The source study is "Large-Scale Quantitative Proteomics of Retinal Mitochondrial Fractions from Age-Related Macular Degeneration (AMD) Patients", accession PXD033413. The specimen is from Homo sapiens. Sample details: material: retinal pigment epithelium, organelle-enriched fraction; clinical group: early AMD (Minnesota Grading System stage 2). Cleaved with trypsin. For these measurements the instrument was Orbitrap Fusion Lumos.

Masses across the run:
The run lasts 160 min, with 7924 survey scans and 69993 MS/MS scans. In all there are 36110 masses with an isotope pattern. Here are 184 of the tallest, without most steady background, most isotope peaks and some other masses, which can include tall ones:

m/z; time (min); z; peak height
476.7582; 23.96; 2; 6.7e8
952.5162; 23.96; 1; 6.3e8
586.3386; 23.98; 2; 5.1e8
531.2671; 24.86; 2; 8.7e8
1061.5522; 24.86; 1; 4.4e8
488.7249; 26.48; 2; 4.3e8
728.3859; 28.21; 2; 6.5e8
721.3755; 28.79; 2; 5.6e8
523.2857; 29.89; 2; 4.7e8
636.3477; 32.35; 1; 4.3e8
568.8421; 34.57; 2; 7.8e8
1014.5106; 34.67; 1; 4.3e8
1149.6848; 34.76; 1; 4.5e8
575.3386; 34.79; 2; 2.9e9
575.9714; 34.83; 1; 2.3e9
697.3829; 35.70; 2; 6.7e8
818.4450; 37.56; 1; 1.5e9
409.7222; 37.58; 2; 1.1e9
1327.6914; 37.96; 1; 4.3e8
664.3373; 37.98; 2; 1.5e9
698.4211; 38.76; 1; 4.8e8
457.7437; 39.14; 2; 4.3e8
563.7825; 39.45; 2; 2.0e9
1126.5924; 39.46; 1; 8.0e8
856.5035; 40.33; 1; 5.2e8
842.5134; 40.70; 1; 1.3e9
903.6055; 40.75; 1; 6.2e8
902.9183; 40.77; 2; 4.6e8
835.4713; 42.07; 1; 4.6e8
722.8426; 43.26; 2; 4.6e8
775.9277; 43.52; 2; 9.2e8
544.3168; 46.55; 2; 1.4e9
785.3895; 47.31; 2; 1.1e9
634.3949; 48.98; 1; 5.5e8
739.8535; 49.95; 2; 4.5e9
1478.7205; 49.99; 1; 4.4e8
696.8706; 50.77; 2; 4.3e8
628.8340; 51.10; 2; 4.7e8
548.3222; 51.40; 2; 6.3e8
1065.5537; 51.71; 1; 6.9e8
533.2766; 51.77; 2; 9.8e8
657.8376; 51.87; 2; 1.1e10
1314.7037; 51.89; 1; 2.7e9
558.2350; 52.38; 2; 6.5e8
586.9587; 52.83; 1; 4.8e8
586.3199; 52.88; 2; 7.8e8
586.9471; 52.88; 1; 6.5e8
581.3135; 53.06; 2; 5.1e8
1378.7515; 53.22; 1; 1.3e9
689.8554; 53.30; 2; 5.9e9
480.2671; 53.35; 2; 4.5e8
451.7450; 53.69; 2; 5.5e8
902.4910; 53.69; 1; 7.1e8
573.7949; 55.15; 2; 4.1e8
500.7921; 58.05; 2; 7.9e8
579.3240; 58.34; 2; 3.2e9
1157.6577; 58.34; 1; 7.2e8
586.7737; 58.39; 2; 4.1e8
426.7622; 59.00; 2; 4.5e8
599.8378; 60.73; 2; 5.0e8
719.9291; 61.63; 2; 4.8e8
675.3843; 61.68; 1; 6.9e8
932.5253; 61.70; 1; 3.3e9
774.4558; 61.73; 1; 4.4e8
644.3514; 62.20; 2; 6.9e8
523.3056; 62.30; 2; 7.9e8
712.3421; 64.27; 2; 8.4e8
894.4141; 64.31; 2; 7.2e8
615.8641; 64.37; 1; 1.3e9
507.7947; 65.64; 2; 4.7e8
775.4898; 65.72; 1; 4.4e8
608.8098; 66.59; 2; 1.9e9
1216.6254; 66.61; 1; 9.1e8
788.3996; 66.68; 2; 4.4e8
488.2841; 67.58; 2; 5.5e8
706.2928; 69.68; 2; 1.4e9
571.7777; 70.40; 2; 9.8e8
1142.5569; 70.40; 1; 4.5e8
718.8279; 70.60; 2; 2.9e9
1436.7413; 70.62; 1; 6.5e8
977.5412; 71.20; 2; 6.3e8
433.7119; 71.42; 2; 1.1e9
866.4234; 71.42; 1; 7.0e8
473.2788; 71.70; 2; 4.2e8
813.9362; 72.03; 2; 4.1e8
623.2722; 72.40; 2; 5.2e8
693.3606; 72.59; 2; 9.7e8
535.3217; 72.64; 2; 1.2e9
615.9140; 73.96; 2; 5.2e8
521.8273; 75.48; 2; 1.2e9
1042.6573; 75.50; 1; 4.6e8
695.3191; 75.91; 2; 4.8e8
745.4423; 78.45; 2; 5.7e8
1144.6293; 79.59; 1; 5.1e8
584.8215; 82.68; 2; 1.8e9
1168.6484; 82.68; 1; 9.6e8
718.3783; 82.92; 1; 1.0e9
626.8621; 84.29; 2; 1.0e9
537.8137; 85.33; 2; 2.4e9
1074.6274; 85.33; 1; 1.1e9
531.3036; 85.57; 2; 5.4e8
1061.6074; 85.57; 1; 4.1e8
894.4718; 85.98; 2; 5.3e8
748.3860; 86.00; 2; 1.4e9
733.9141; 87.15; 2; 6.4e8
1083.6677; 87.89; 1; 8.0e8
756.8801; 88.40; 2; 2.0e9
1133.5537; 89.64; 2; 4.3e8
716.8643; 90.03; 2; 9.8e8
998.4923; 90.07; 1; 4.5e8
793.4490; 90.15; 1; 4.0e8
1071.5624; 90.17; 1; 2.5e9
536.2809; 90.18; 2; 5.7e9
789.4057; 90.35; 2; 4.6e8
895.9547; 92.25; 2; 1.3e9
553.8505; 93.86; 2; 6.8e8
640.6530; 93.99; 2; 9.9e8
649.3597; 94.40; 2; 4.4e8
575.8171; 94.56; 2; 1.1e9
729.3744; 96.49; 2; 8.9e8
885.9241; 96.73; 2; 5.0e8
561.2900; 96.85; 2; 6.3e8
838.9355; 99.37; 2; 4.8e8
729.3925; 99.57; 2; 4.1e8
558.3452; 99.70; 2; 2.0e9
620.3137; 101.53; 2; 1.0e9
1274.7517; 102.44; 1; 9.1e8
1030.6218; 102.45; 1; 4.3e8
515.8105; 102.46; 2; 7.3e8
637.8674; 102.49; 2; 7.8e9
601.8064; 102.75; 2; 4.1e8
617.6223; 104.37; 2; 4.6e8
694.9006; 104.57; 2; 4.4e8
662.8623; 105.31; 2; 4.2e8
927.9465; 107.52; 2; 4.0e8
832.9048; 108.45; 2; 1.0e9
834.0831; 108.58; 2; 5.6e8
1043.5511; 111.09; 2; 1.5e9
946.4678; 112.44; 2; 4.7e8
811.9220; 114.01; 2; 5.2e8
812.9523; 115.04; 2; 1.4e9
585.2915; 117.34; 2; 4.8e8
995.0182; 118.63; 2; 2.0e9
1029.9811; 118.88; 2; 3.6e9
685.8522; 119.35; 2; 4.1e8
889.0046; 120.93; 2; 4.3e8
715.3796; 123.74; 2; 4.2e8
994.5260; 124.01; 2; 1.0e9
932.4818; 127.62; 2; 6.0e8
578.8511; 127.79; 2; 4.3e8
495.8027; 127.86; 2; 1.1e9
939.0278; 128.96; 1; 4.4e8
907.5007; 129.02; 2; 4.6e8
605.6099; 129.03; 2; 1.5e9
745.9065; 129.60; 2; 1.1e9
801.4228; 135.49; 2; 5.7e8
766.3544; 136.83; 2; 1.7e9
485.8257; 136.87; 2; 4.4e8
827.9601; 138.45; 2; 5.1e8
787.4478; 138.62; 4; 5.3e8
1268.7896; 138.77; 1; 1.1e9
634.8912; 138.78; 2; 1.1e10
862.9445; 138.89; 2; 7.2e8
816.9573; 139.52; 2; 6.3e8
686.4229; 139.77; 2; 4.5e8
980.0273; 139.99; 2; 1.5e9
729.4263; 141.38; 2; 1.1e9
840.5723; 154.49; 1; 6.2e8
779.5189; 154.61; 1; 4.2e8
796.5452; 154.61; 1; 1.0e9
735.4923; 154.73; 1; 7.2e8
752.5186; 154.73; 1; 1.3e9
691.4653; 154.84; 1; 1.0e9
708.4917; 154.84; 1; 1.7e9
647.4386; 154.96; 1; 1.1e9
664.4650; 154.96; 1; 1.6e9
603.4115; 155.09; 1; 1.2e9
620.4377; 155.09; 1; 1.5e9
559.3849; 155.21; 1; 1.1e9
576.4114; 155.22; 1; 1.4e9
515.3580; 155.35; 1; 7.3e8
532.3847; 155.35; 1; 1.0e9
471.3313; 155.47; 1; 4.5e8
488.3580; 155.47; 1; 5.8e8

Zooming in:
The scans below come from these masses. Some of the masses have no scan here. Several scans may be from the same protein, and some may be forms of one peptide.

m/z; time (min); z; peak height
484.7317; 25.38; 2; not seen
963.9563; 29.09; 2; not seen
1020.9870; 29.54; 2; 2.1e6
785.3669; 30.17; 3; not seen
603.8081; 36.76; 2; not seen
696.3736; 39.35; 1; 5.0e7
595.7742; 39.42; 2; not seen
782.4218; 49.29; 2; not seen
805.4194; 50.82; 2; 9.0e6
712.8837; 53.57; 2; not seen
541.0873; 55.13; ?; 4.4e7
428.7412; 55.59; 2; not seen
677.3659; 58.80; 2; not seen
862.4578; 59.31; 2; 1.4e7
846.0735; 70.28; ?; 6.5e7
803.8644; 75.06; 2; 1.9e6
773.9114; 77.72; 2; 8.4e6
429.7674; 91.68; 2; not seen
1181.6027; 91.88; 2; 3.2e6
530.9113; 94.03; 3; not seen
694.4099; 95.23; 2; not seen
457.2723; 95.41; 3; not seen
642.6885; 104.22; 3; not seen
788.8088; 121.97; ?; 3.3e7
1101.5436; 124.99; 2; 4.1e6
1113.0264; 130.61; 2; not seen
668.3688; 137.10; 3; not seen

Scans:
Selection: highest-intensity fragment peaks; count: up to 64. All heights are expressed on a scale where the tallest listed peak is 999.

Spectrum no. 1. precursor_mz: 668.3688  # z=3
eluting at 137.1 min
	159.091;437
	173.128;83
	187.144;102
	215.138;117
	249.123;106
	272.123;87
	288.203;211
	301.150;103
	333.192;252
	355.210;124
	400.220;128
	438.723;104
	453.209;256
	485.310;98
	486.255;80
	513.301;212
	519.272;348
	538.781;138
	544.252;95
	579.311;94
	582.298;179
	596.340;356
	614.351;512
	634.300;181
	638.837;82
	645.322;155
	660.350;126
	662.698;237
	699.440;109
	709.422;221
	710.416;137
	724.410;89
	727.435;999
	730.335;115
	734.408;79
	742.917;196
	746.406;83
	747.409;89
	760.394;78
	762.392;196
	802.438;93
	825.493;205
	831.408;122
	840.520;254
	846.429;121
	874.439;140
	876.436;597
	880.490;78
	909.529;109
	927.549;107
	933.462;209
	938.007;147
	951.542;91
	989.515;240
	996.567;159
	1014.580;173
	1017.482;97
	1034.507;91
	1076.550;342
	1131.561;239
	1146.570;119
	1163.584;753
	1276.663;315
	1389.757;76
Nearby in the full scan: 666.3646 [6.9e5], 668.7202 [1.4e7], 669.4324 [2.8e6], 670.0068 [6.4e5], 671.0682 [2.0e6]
Best hit: KGDVLTLLSSINKDWWK 99%
Peak assignments:
159.091	Imm-W
187.144	internal LT-CO
215.138	internal LT
272.123	internal GDV
301.150	b3
333.192	y2
400.220	b4
438.723	y6^2+
485.310	a5
486.255	y7-H2O^2+
513.301	b5
519.272	y3
538.781	y8^2+
544.252	internal NKDW
582.298	y9^2+
596.340	b6-H2O
614.351	b6
634.300	y4
638.837	y10^2+
662.698	precursor-NH3^3+
699.440	a7
709.422	b7-H2O
710.416	b7-NH3
727.435	b7
734.408	b14-NH3^2+
742.917	b14^2+
762.392	y5
802.438	y13^2+
840.520	b8
876.436	y6
909.529	b9-H2O
927.549	b9
938.007	y16^2+
989.515	y7
996.567	b10-H2O
1014.580	b10
1076.550	y8
1146.570	y9-NH3
1163.584	y9
1276.663	y10
1389.757	y11
Another precursor seems to contribute: HSDLPPLNPTSWWADLR, 3+, precursor 669.00. Ions: y2 288.203, b4 453.209, y5 660.350, b7 760.394, y6 846.429, b8 874.439, y7 933.462, y8 1034.507, y9 1131.561

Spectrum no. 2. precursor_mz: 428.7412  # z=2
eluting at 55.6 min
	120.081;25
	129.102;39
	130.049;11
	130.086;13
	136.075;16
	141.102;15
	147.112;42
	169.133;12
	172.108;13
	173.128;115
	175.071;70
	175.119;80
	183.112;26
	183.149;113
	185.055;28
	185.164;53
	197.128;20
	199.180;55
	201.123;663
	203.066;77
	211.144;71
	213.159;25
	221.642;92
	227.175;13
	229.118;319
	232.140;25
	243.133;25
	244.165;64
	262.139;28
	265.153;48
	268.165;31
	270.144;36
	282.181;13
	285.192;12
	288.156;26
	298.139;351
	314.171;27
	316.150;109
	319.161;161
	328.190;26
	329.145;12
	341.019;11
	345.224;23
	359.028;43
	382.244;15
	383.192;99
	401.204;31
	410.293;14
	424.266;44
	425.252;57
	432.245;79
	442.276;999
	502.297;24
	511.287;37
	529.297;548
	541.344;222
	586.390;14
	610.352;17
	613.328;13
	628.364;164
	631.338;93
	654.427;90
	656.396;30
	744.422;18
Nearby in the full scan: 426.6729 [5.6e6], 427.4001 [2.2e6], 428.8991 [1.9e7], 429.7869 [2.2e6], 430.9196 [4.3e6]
Best hit: DLVPLGDK 99%
Peak assignments:
129.102	y1-H2O
130.086	y1-NH3
147.112	y1
201.123	a2
229.118	b2
262.139	y2
265.153	y5^2+
268.165	internal PLG
319.161	y3
328.190	b3
383.192	internal PLGD
432.245	y4
511.287	y5-H2O
529.297	y5
610.352	y6-H2O
628.364	y6

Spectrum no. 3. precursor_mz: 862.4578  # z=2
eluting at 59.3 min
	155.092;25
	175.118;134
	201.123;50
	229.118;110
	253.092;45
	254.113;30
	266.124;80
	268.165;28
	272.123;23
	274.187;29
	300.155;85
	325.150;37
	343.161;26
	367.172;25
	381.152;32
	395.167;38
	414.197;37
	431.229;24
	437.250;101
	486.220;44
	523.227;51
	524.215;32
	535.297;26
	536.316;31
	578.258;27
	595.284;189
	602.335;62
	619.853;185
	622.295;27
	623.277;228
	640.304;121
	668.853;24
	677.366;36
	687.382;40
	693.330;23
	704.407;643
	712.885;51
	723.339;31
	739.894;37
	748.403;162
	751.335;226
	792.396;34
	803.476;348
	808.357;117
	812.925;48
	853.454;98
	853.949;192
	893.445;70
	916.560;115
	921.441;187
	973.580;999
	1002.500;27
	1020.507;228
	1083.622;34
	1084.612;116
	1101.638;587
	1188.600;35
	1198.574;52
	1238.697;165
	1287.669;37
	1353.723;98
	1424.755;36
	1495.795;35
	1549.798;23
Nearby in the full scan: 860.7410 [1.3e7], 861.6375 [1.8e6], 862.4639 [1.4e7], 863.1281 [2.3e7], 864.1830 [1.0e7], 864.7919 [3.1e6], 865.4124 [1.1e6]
Best hit: VEAADHQGIVPAVYVR 99%
Peak assignments:
175.118	y1
201.123	a2
229.118	b2
253.092	internal DH
254.113	internal EAA-H2O
266.124	internal HQ
268.165	internal VPA
272.123	internal EAA
274.187	y2
300.155	b3
381.152	internal DHQ
395.167	internal AADH
431.229	internal PAVY
437.250	y3
486.220	b5
536.316	y4
595.284	a6
619.853	y11^2+
623.277	b6
668.853	y12-NH3^2+
677.366	y12^2+
687.382	y6-NH3
704.407	y6
712.885	y13^2+
723.339	a7
739.894	y14-NH3^2+
748.403	y14^2+
751.335	b7
803.476	y7
808.357	b8
812.925	y15^2+
853.454	precursor-H2O^2+
853.949	precursor-NH3^2+
893.445	a9
916.560	y8
921.441	b9
973.580	y9
1002.500	b10-H2O
1020.507	b10
1084.612	y10-NH3
1101.638	y10
1188.600	b12
1238.697	y11
1287.669	b13
1353.723	y12
1424.755	y13
1495.795	y14
1549.798	b15

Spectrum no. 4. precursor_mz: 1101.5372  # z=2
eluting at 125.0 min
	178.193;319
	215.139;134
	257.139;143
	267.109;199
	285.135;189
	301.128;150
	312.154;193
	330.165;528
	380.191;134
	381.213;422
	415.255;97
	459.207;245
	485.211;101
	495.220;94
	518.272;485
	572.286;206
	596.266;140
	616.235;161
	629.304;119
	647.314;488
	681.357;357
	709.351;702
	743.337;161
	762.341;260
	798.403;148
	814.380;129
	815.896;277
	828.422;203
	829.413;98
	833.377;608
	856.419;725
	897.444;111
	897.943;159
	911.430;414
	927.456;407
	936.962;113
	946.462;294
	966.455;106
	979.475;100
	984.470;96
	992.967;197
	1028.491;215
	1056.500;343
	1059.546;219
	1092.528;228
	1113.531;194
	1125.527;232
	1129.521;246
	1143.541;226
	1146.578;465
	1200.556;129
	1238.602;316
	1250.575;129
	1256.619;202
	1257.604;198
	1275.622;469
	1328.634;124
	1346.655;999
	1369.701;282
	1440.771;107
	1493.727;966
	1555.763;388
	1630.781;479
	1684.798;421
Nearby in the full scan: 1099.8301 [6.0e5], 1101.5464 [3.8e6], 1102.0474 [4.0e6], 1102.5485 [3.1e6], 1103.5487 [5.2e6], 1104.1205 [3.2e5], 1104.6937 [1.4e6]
Best hit: ITDLEHFAESLIADEHYAK 99%
Peak assignments:
215.139	b2
257.139	internal HF-CO
267.109	internal EH
285.135	internal HF
301.128	internal HY
312.154	b3-H2O
330.165	b3
380.191	internal LEH
381.213	y3
459.207	internal TDLE
485.211	internal EHFA
495.220	internal DLEH
518.272	y4
629.304	y5-H2O
647.314	y5
681.357	a6
709.351	b6
762.341	y6
815.896	y14^2+
828.422	a7
833.377	y7
856.419	b7
911.430	b16^2+
927.456	b8
936.962	y16^2+
946.462	y8
992.967	b17^2+
1028.491	b18^2+
1056.500	b9
1059.546	y9
1092.528	precursor-H2O^2+
1125.527	b10-H2O
1143.541	b10
1146.578	y10
1238.602	b11-H2O
1256.619	b11
1257.604	y11-H2O
1275.622	y11
1346.655	y12
1369.701	b12
1493.727	y13
1555.763	b14
1630.781	y14
1684.798	b15

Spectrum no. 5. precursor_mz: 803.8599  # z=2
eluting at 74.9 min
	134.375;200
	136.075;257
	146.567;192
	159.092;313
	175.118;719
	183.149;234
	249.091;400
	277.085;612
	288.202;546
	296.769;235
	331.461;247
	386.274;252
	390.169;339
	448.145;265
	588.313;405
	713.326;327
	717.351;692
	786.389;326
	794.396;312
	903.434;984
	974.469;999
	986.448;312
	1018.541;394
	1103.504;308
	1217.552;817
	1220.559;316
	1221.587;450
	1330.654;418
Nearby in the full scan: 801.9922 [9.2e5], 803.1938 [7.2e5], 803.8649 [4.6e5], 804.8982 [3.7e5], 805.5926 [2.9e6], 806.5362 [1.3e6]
Best hit: M[Oxidation]ELNEAWEDLQGR 99%
Peak assignments:
159.092	Imm-W
175.118	y1
249.091	a2
277.085	b2
390.169	b3
588.313	y5
717.351	y6
903.434	y7
974.469	y8
1103.504	y9
1217.552	y10
1330.654	y11

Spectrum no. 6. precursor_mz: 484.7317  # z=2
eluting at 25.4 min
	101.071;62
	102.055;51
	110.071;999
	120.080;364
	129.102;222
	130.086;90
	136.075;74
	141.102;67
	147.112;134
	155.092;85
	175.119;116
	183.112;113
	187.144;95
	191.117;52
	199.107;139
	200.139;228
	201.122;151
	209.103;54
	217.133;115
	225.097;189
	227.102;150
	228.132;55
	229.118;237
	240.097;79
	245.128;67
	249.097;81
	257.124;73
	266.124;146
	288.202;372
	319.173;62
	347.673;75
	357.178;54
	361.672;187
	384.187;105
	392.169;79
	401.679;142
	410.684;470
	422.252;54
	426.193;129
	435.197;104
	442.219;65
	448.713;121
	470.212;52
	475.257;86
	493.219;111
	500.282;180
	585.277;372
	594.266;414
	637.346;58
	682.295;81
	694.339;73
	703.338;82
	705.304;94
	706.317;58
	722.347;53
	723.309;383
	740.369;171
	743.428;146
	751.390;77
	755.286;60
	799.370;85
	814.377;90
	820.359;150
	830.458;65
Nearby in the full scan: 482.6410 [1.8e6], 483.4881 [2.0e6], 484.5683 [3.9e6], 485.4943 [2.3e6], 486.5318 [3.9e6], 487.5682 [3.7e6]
Best hit: HQTFAHEV 90%
Peak assignments:
101.071	Imm-Q
102.055	Imm-E
110.071	Imm-H
120.080	Imm-F
229.118	y2-H2O
249.097	b2-NH3
266.124	b2
361.672	b6^2+
384.187	y3
426.193	b7^2+
585.277	b5
703.338	y6
705.304	b6-NH3
814.377	y7-NH3

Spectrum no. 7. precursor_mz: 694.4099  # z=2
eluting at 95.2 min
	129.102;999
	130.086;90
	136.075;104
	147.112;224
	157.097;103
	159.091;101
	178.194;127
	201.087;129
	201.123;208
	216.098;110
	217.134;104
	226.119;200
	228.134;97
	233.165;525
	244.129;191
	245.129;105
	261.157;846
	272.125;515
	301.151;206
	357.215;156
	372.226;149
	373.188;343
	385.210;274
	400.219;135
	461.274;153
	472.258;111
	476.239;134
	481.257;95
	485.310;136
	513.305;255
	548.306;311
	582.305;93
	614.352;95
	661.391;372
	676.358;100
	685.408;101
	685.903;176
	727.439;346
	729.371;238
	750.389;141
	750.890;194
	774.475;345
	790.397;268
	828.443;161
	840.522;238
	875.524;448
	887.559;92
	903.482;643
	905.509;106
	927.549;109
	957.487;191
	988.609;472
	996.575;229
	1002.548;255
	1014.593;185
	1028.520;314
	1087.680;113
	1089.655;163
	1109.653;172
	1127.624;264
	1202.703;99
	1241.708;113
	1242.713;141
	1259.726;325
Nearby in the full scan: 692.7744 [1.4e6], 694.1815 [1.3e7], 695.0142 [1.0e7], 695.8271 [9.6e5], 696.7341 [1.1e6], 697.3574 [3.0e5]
Relative to scan 1, the neutral mass is about 615.28 Da lighter. The peaks in common include that scan's b3, b4, b5, b6, b7, b8, b9 and b10. Shifted by that mass: that scan's y5 to 147.112 (y1 here), y6 to 261.157 (y2 here), y8 to 461.274 (y4 here), y9 to 548.306 (y5 here), y10 to 661.391 (y6 here).
Best hit: KGDVLTLLSSINK 99%
Peak assignments:
129.102	y1-H2O
130.086	y1-NH3
147.112	y1
201.123	internal LS
228.134	internal IN
244.129	y2-NH3
261.157	y2
301.151	b3
357.215	y3-NH3
372.226	a4
400.219	b4
461.274	y4
485.310	a5
513.305	b5
548.306	y5
614.352	b6
661.391	y6
685.408	precursor-H2O^2+
685.903	precursor-NH3^2+
727.439	b7
774.475	y7
840.522	b8
875.524	y8
927.549	b9
988.609	y9
996.575	b10-H2O
1014.593	b10
1087.680	y10
1109.653	b11-H2O
1202.703	y11
1241.708	b12
1242.713	b12 M+1
1259.726	y12
Another precursor seems to contribute: GVDLVLNSLAEEK, 2+, precursor 693.88. Ions: b2 157.097, b3 272.125, b4 385.210, y4 476.239, y6 676.358, y7 790.397, y8 903.482, y9 1002.548

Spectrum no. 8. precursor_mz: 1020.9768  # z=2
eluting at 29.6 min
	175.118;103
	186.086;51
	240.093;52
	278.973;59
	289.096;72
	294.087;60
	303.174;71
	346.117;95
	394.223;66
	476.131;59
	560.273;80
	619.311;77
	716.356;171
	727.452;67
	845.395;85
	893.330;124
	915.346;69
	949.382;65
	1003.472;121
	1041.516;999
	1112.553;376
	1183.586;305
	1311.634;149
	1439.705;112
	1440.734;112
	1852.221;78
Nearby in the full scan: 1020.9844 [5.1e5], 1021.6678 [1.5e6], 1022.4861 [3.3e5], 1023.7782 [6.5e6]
Best hit: NAC[Carbamidomethyl]QQQQAAPVEGVAGEQR 99%
Peak assignments:
175.118	y1
186.086	b2
303.174	y2
346.117	b3
560.273	y5
716.356	y7
845.395	y8
1041.516	y10
1112.553	y11
1183.586	y12
1311.634	y13
1439.705	y14

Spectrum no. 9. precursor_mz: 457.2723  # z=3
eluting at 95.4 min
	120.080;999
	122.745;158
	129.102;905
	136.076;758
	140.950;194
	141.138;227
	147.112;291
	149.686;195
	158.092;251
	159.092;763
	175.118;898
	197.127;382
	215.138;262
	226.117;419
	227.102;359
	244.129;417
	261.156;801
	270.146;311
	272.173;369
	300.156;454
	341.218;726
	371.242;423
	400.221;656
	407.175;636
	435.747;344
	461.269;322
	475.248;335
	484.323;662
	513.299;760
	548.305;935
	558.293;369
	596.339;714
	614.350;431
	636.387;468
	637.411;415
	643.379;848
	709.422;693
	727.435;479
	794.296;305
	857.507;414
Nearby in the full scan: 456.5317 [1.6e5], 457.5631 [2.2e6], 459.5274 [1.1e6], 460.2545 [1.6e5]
Best hit: unknown

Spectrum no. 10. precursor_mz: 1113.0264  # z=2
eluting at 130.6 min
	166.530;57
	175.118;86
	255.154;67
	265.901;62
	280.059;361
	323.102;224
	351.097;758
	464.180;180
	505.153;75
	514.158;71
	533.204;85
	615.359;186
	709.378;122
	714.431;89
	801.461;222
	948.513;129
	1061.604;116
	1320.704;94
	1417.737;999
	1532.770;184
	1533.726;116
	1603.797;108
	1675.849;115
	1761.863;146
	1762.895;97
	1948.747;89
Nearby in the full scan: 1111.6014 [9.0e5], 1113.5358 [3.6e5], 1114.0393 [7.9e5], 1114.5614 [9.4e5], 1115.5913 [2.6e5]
Best hit: C[Trioxidation]QALSAADPGSDLFSVQALQR 90%
Peak assignments:
175.118	y1
280.059	b2
323.102	a3
351.097	b3
464.180	b4
533.204	b5-H2O
615.359	y5
709.378	y13^2+
714.431	y6
801.461	y7
948.513	y8
1061.604	y9
1320.704	y12
1417.737	y13
1532.770	y14
1603.797	y15
1761.863	y17

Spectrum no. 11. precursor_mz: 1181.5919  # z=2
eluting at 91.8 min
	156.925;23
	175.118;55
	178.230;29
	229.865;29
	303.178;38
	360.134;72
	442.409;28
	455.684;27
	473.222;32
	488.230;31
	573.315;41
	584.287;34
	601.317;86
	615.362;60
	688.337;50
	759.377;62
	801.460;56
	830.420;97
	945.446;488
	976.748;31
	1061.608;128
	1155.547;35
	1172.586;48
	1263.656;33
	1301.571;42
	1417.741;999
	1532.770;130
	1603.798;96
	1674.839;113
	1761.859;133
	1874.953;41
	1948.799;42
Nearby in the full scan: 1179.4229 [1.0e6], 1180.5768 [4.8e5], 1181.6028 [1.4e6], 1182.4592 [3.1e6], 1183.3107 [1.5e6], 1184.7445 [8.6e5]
Compared with scan 10, the neutral mass is about 137.13 Da heavier. The peaks in common include scan 10's y1, y5, y7, y9, y13, y14, y15 and y17. Moved by the same mass: scan 10's b3 to 488.230 (b4 here), b4 to 601.317 (b5 here).
Best hit: KC[Carbamidomethyl]QALSAADPGSDLFSVQALQR 99%
Peak assignments:
175.118	y1
303.178	y2
360.134	internal C[Carbamidomethyl]QA
488.230	b4
573.315	a5
584.287	b5-NH3
601.317	b5
615.362	y5
688.337	b6
759.377	b7
801.460	y7
830.420	b8
945.446	b9
1061.608	y9
1172.586	precursor-H2O^2+
1263.656	y11
1301.571	b13
1417.741	y13
1532.770	y14
1603.798	y15
1674.839	y16
1761.859	y17
1874.953	y18

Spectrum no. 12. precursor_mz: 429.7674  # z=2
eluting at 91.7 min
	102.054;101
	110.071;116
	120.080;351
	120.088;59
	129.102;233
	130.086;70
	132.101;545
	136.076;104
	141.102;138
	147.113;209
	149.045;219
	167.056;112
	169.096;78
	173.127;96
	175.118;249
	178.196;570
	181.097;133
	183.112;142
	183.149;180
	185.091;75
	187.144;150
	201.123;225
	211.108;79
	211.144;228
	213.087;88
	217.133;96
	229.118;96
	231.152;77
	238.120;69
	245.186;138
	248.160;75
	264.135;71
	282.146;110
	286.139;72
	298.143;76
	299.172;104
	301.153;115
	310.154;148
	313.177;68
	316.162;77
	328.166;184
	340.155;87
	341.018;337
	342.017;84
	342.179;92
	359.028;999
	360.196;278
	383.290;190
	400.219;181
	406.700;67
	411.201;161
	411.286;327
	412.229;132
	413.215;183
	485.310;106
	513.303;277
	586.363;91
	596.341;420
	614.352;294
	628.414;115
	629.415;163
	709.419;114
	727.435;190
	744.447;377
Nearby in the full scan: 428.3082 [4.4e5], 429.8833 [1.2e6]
Against scan 7, the neutral mass is about 529.28 Da lighter. Shared peaks include scan 7's b3, b4, b5, b6 and b7. Moved by the same mass: scan 7's y6 to 132.101 (y1 here), y7 to 245.186 (y2 here).
Best hit: KGDVLTLL 98%
Peak assignments:
132.101	y1
169.096	b2-NH3
245.186	y2
301.153	b3
400.219	b4
485.310	a5
513.303	b5
596.341	b6-H2O
614.352	b6
709.419	b7-H2O
727.435	b7

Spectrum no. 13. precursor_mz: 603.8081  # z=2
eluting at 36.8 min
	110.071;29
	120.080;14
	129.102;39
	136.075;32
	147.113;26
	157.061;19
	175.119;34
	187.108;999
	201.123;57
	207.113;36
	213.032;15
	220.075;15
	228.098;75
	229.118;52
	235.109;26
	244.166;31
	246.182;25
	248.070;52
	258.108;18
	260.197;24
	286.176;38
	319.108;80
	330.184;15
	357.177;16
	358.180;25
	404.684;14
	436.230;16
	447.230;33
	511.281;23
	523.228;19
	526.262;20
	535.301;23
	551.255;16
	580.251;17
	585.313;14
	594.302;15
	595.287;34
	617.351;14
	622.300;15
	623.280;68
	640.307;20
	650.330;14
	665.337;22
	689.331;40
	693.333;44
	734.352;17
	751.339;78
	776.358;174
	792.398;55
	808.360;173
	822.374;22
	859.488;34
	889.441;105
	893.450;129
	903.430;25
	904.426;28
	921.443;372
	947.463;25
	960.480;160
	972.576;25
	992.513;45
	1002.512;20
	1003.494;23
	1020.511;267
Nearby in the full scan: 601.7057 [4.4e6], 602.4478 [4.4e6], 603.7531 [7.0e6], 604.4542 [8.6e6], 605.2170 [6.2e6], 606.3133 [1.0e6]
Compared with scan 3, this peptide measures about 517.30 Da lighter. Shared peaks include scan 3's b2, b6, b7, b8, b9 and b10. Moved by the same mass: that scan's y6 to 187.108 (y2 here), y7 to 286.176 (y3 here).
Best hit: VEAADHQGIVPA 99%
Peak assignments:
110.071	Imm-H
187.108	y2
201.123	a2
229.118	b2
258.108	internal AAD
286.176	y3
404.684	b8^2+
436.230	internal HQGI
595.287	a6
623.280	b6
751.339	b7
808.360	b8
893.450	a9
903.430	b9-H2O
904.426	b9-H2O M+1
921.443	b9
992.513	a10
1003.494	b10-NH3
1020.511	b10

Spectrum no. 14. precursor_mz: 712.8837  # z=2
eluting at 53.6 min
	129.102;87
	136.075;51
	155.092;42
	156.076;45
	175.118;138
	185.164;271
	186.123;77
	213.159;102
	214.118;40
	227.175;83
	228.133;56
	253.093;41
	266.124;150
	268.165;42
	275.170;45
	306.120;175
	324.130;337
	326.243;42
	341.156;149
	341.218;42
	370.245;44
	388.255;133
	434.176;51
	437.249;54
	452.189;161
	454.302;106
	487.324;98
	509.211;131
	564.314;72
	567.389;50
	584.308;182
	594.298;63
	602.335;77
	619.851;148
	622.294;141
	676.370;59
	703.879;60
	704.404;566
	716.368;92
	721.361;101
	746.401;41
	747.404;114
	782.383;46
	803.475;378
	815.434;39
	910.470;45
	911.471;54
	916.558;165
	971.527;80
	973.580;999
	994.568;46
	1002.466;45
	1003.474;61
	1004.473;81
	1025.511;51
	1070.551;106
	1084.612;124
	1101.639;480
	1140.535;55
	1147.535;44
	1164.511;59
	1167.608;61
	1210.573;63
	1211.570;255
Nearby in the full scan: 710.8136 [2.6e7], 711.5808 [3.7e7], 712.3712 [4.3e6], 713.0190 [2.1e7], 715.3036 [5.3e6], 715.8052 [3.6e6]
Compared with scan 3, the neutral mass is about 299.15 Da lighter. Recurring here: scan 3's y1, y3, y6, y7, y8, y9, y10 and y11^2+. Shifted by that mass: scan 3's b6 to 324.130 (b3 here), b7 to 452.189 (b4 here), b8 to 509.211 (b5 here), b9 to 622.294 (b6 here), b10 to 721.361 (b7 here).
Best hit: ADHQGIVPAVYVR 99%
Peak assignments:
136.075	Imm-Y
175.118	y1
185.164	internal IV-CO
213.159	internal IV
253.093	internal DH
266.124	internal HQ
268.165	internal VPA
306.120	b3-H2O
324.130	b3
434.176	b4-H2O
437.249	y3
452.189	b4
509.211	b5
594.298	a6
619.851	y11^2+
622.294	b6
703.879	precursor-H2O^2+
704.404	y6
721.361	b7
803.475	y7
916.558	y8
973.580	y9
1084.612	y10-NH3
1101.639	y10

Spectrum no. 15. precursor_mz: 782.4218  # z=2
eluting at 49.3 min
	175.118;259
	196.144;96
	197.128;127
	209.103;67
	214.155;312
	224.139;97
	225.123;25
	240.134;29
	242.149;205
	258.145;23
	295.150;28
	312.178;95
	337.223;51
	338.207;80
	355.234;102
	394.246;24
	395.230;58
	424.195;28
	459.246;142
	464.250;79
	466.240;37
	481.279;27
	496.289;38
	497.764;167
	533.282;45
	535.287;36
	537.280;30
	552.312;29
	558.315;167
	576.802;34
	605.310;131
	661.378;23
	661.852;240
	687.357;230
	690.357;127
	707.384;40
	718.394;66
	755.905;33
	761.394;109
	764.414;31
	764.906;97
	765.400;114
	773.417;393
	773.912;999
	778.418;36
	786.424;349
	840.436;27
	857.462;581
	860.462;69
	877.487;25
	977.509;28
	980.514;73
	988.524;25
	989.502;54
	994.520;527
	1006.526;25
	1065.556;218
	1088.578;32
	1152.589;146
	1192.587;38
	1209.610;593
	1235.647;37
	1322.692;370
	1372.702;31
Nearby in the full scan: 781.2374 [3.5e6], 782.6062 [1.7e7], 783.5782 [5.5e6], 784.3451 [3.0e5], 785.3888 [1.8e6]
Best hit: QLLGSAHAVEVFHR 99%
Peak assignments:
175.118	y1
209.103	internal AH
214.155	a2
224.139	b2-H2O
225.123	b2-NH3
240.134	internal LGS-H2O
242.149	b2
258.145	internal LGS
295.150	y2-NH3
312.178	y2
337.223	b3-H2O
338.207	b3-NH3
355.234	b3
394.246	b4-H2O
395.230	b4-NH3
459.246	y3
481.279	b5-H2O
497.764	y8^2+
533.282	y9^2+
552.312	b6-H2O
558.315	y4
576.802	y10^2+
605.310	y11^2+
661.852	y12^2+
687.357	y5
690.357	b7-NH3
707.384	b7
718.394	y13^2+
761.394	b8-NH3
773.417	precursor-H2O^2+
773.912	precursor-NH3^2+
778.418	b8
786.424	y6
840.436	y7-NH3
857.462	y7
860.462	b9-NH3
877.487	b9
988.524	b10-H2O
989.502	b10-NH3
994.520	y8
1006.526	b10
1065.556	y9
1088.578	b11-NH3
1152.589	y10
1192.587	y11-NH3
1209.610	y11
1235.647	b12-NH3
1322.692	y12
1372.702	b13-NH3

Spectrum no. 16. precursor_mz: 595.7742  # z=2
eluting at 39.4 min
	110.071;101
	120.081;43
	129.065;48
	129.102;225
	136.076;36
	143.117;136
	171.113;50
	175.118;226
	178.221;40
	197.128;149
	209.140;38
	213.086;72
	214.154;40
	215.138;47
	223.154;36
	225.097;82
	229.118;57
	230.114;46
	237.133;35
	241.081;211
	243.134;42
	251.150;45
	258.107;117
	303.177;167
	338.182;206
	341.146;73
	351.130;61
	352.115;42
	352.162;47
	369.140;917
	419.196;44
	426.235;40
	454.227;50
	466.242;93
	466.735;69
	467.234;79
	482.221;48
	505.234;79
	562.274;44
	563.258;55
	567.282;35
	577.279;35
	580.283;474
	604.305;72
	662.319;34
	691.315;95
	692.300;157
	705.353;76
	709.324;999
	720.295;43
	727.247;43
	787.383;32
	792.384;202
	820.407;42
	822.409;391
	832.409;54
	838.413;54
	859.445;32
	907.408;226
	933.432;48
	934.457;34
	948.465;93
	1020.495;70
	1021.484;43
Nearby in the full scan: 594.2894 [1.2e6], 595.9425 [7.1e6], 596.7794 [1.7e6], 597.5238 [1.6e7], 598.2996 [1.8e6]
Best hit: [Gln->pyro-Glu]-QEQIENQYR 99%
Peak assignments:
136.076	Imm-Y
175.118	y1
213.086	a2
215.138	internal IE-CO
230.114	internal EQ-CO
241.081	b2
243.134	internal IE
258.107	internal EQ
338.182	y2
341.146	a3
351.130	b3-H2O
352.115	b3-NH3
369.140	b3
454.227	a4
466.242	y3
466.735	y7-H2O^2+
467.234	y7-H2O^2+ M+1
482.221	b4
562.274	y4-H2O
563.258	y4-NH3
580.283	y4
691.315	y5-H2O
692.300	y5-NH3
709.324	y5
822.409	y6
933.432	y7-NH3

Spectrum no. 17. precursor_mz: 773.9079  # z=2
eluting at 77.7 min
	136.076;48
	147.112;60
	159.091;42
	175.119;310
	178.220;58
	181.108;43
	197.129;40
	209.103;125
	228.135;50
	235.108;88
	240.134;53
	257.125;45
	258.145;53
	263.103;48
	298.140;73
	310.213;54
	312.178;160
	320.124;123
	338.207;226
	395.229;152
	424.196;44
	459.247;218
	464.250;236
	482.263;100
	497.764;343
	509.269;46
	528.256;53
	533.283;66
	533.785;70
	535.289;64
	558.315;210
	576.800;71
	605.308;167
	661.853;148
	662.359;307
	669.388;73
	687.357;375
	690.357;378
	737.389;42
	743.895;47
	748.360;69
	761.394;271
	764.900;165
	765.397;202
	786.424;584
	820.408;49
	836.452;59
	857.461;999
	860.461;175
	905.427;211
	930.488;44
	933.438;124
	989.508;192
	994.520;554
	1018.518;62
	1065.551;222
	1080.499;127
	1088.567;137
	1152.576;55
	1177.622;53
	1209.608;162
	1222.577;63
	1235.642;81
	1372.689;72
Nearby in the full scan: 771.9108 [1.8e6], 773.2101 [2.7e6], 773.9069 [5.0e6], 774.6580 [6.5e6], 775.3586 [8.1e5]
Against scan 15, this peptide measures about 17.03 Da lighter. Shared peaks include scan 15's y8, y8^2+, y9, y9^2+, y10^2+, y11, y11^2+ and y12^2+. Moved by the same mass: that scan's b3 to 338.207, b7 to 690.357, b8 to 761.394, b9 to 860.461, b10 to 989.508.
Best hit: [Gln->pyro-Glu]-QLLGSAHAVEVFHR 99%
Peak assignments:
175.119	y1
181.108	internal AH-CO
197.129	a2
209.103	internal AH
240.134	internal LGS-H2O
258.145	internal LGS
310.213	a3
312.178	y2
338.207	b3
395.229	b4
459.247	y3
464.250	b5-H2O
482.263	b5
497.764	y8^2+
533.283	y9^2+
533.785	y9^2+ M+1
535.289	b6-H2O
558.315	y4
576.800	y10^2+
605.308	y11^2+
661.853	y12^2+
662.359	a7
687.357	y5
690.357	b7
761.394	b8
764.900	precursor-H2O^2+
765.397	precursor-NH3^2+
786.424	y6
857.461	y7
860.461	b9
989.508	b10
994.520	y8
1065.551	y9
1088.567	b11
1209.608	y11
1235.642	b12
1372.689	b13

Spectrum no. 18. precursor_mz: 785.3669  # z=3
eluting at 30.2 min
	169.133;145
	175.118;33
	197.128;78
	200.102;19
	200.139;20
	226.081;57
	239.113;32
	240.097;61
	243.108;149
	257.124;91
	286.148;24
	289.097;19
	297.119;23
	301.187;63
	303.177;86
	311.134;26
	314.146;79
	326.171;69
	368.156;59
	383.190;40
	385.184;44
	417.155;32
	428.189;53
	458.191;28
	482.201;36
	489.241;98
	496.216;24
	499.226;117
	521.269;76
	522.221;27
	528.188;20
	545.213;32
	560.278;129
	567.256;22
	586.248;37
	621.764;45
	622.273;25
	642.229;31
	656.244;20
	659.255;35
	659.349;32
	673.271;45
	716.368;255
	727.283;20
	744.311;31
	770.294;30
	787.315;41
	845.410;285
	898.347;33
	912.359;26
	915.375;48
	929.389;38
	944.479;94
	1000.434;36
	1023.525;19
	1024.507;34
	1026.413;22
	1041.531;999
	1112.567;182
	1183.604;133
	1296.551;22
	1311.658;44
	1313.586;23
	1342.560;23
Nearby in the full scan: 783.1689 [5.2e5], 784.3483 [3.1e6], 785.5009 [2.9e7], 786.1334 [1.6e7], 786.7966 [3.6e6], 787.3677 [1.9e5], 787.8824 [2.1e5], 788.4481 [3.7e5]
Compared with scan 8, the neutral mass is about 313.14 Da heavier. The peaks in common include that scan's y2, y5, y7, y8, y10, y11, y12 and y13. Shifted by that mass: that scan's b2 to 499.226 (b5 here), b3 to 659.255 (b6 here).
Best hit: NQANAC[Carbamidomethyl]QQQQAAPVEGVAGEQR 99%
Peak assignments:
169.133	internal PV-CO
175.118	y1
197.128	internal PV
200.102	internal QA
226.081	b2-NH3
243.108	b2
257.124	internal QQ
286.148	a3
289.097	internal C[Carbamidomethyl]Q
297.119	b3-NH3
303.177	y2
314.146	b3
326.171	internal PVE
383.190	internal PVEG
385.184	internal QQQ
417.155	internal C[Carbamidomethyl]QQ
428.189	b4
482.201	b5-NH3
489.241	y4
499.226	b5
521.269	y10^2+
545.213	internal C[Carbamidomethyl]QQQ
560.278	y5
642.229	b6-NH3
659.255	b6
659.349	y6
716.368	y7
770.294	b7-NH3
787.315	b7
845.410	y8
898.347	b8-NH3
915.375	b8
944.479	y9
1023.525	y10-H2O
1024.507	y10-NH3
1026.413	b9-NH3
1041.531	y10
1112.567	y11
1183.604	y12
1311.658	y13

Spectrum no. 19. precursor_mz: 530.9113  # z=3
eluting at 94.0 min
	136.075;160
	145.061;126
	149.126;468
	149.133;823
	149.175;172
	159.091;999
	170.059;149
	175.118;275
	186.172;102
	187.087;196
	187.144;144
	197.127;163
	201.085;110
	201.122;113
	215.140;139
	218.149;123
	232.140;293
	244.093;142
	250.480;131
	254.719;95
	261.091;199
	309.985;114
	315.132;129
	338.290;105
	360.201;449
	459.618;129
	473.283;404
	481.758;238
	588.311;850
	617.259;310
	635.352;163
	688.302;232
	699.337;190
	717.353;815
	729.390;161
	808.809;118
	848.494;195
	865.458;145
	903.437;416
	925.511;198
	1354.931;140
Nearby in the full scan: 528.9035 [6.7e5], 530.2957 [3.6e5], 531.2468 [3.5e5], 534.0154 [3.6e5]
Compared with scan 5, this peptide measures about 15.99 Da lighter. The peaks in common include scan 5's y1, y5, y6 and y7. Moved by the same mass: that scan's b2 to 261.091.
Best hit: MELNEAWEDLQGR 99%
Peak assignments:
159.091	Imm-W
175.118	y1
201.085	internal EA
232.140	y2
244.093	internal NE
261.091	b2
315.132	internal NEA
360.201	y3
473.283	y4
588.311	y5
617.259	b5
688.302	b6
699.337	y6-H2O
717.353	y6
903.437	y7

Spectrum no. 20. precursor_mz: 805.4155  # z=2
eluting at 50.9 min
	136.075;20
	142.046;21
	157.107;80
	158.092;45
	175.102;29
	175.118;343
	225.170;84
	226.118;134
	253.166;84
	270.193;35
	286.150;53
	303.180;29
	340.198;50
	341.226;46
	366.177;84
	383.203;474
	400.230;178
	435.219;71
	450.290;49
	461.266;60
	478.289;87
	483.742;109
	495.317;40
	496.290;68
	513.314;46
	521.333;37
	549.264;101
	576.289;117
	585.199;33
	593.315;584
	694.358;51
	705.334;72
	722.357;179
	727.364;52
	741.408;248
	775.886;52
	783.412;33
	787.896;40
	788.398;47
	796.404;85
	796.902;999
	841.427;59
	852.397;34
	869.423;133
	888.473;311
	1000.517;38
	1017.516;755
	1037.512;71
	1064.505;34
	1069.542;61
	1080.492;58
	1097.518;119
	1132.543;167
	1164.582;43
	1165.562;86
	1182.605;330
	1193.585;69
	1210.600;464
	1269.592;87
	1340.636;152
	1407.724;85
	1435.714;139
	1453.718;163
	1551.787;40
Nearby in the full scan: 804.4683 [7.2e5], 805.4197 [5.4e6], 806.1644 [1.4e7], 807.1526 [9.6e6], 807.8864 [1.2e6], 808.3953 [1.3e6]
Best hit: RLAHDEFPMLPQR 99%
Peak assignments:
157.107	y1-H2O
158.092	y1-NH3
175.118	y1
226.118	internal PQ
253.166	b2-NH3
270.193	b2
286.150	y2-NH3
303.180	y2
341.226	b3
383.203	y3-NH3
400.230	y3
435.219	b7^2+
450.290	a4
461.266	b4-NH3
478.289	b4
483.742	b8^2+
496.290	y4-NH3
513.314	y4
549.264	b9^2+
576.289	b5-NH3
593.315	b5
694.358	a6
705.334	b6-NH3
722.357	b6
727.364	y12^2+
741.408	y6
796.404	precursor-H2O^2+
796.902	precursor-NH3^2+
841.427	a7
852.397	b7-NH3
869.423	b7
888.473	y7
1017.516	y8
1080.492	b9-NH3
1097.518	b9
1132.543	y9
1182.605	a10
1193.585	b10-NH3
1210.600	b10
1269.592	y10
1340.636	y11
1407.724	a12
1435.714	b12
1453.718	y12

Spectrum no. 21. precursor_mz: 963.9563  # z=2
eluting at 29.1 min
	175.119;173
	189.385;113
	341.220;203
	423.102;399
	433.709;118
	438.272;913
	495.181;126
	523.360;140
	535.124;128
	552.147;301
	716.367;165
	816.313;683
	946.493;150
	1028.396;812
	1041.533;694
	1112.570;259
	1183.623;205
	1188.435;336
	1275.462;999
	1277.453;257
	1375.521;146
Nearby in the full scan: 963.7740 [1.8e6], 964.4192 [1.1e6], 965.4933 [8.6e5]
Against scan 8, the neutral mass is about 114.04 Da lighter. The peaks in common include that scan's y1, y7, y10 and y11.
Best hit: AC[Carbamidomethyl]QQQQAAPVEGVAGEQR 90%
Peak assignments:
175.119	y1
716.367	y7
1041.533	y10
1112.570	y11

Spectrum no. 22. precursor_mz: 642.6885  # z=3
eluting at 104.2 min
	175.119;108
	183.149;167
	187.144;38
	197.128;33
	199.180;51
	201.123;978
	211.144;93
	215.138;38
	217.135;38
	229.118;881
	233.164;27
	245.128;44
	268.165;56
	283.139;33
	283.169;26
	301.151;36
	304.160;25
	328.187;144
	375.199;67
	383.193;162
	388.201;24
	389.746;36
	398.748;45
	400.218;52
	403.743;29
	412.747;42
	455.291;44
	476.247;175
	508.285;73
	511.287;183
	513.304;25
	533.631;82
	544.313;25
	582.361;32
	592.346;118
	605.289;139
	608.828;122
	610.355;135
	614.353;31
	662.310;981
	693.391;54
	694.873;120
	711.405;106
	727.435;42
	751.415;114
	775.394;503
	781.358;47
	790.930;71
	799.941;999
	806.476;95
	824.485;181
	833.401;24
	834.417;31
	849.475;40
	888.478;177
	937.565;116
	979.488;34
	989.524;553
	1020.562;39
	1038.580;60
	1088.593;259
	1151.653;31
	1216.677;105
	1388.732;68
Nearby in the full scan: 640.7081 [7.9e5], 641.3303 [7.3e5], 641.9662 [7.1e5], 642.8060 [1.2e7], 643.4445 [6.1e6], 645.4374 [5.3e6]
Against scan 2, this peptide measures about 1069.58 Da heavier. Recurring here: that scan's b2 and b3. Moved by the same mass, divided by the ion's charge: that scan's y3 to 1388.732 (y13 here), y5^2+ to 799.941 (y15^2+ here).
Best hit: DLVPLGDKVTILGETAER 99%
Peak assignments:
175.119	y1
183.149	internal PL-CO
187.144	internal TI-CO
197.128	internal VP
201.123	a2
211.144	internal PL
215.138	internal TI
229.118	b2
268.165	internal PLG
301.151	internal GDK
304.160	y2
328.187	b3
375.199	y3
383.193	internal PLGD
388.201	y7^2+
400.218	internal GDKV
476.247	y4
511.287	internal PLGDK
533.631	y15^3+
605.289	y5
610.355	internal PLGDKV
662.310	y6
694.873	y13^2+
751.415	y14^2+
775.394	y7
790.930	y15-H2O^2+
799.941	y15^2+
849.475	y16^2+
888.478	y8
989.524	y9
1038.580	b10
1088.593	y10
1388.732	y13

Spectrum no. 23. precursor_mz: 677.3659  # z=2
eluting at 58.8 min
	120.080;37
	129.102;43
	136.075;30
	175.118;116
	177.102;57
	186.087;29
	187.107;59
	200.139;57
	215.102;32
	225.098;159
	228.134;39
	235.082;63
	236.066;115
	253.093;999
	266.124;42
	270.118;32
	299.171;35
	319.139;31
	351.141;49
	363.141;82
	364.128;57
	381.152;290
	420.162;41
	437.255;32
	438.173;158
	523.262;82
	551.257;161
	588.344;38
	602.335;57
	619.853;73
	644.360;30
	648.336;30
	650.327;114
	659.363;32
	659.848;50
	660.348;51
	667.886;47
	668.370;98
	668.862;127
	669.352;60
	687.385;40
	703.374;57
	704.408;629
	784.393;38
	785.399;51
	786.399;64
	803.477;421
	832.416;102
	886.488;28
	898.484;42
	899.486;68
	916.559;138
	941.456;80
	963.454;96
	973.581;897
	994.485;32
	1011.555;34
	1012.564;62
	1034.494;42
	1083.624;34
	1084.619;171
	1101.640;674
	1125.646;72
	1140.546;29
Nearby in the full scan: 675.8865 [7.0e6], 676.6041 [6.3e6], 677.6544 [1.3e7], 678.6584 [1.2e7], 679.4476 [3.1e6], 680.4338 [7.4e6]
Against scan 14, the neutral mass is about 71.04 Da lighter. The peaks in common include scan 14's y1, y3, y6, y7, y8, y9, y10 and y11^2+. Moved by the same mass: scan 14's b3 to 253.093 (b2 here), b4 to 381.152 (b3 here), b5 to 438.173 (b4 here), b6 to 551.257 (b5 here), b7 to 650.327 (b6 here).
Best hit: DHQGIVPAVYVR 99%
Peak assignments:
136.075	Imm-Y
175.118	y1
186.087	internal QG
225.098	a2
235.082	b2-H2O
253.093	b2
266.124	internal HQ
299.171	internal QGI
363.141	b3-H2O
364.128	b3-NH3
381.152	b3
420.162	b4-H2O
437.255	y3
438.173	b4
523.262	a5
551.257	b5
619.853	y11^2+
650.327	b6
687.385	y6-NH3
704.408	y6
803.477	y7
916.559	y8
973.581	y9
1084.619	y10-NH3
1101.640	y10

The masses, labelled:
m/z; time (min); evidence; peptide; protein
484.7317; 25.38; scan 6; HQTFAHEV; SPTA1
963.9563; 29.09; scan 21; AC[Carbamidomethyl]QQQQAAPVEGVAGEQR; SPTA1
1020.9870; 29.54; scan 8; NAC[Carbamidomethyl]QQQQAAPVEGVAGEQR; SPTA1
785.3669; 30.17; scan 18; NQANAC[Carbamidomethyl]QQQQAAPVEGVAGEQR; SPTA1
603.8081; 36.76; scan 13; VEAADHQGIVPA; SPTA1
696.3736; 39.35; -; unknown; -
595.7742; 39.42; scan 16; [Gln->pyro-Glu]-QEQIENQYR; SPTA1
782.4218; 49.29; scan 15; QLLGSAHAVEVFHR; SPTA1
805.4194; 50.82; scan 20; RLAHDEFPMLPQR; SPTA1
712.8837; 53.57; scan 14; ADHQGIVPAVYVR; SPTA1
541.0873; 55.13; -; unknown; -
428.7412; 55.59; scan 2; DLVPLGDK; SPTA1
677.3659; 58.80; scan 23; DHQGIVPAVYVR; SPTA1
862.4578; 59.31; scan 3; VEAADHQGIVPAVYVR; SPTA1
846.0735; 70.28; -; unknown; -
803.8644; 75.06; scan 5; M[Oxidation]ELNEAWEDLQGR; SPTA1
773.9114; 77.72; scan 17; [Gln->pyro-Glu]-QLLGSAHAVEVFHR; SPTA1
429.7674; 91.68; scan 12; KGDVLTLL; SPTA1
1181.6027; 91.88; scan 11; KC[Carbamidomethyl]QALSAADPGSDLFSVQALQR; SPTA1
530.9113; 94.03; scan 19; MELNEAWEDLQGR; SPTA1
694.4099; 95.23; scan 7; KGDVLTLLSSINK; SPTA1
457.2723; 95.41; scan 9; unknown; -
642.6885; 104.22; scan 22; DLVPLGDKVTILGETAER; SPTA1
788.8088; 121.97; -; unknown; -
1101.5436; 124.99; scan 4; ITDLEHFAESLIADEHYAK; SPTA1
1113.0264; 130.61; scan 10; C[Trioxidation]QALSAADPGSDLFSVQALQR; SPTA1
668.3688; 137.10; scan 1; KGDVLTLLSSINKDWWK; SPTA1

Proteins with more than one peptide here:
- Scans 1, 2, 3, 4, 5, 6, 7, 8, 10, 11, 12, 13, 14, 15, 16, 17, 18, 19, 20, 21, 22 and 23: 20 peptides of Spectrin alpha chain, erythrocytic 1 (SPTA1, P02549). These scans cover residues 960-981, 1000-1045, 1057-1065, 1177-1190, 1202-1223, 1231-1248, 1265-1277, 1450-1468 and 1541-1548 of its 2419 residues.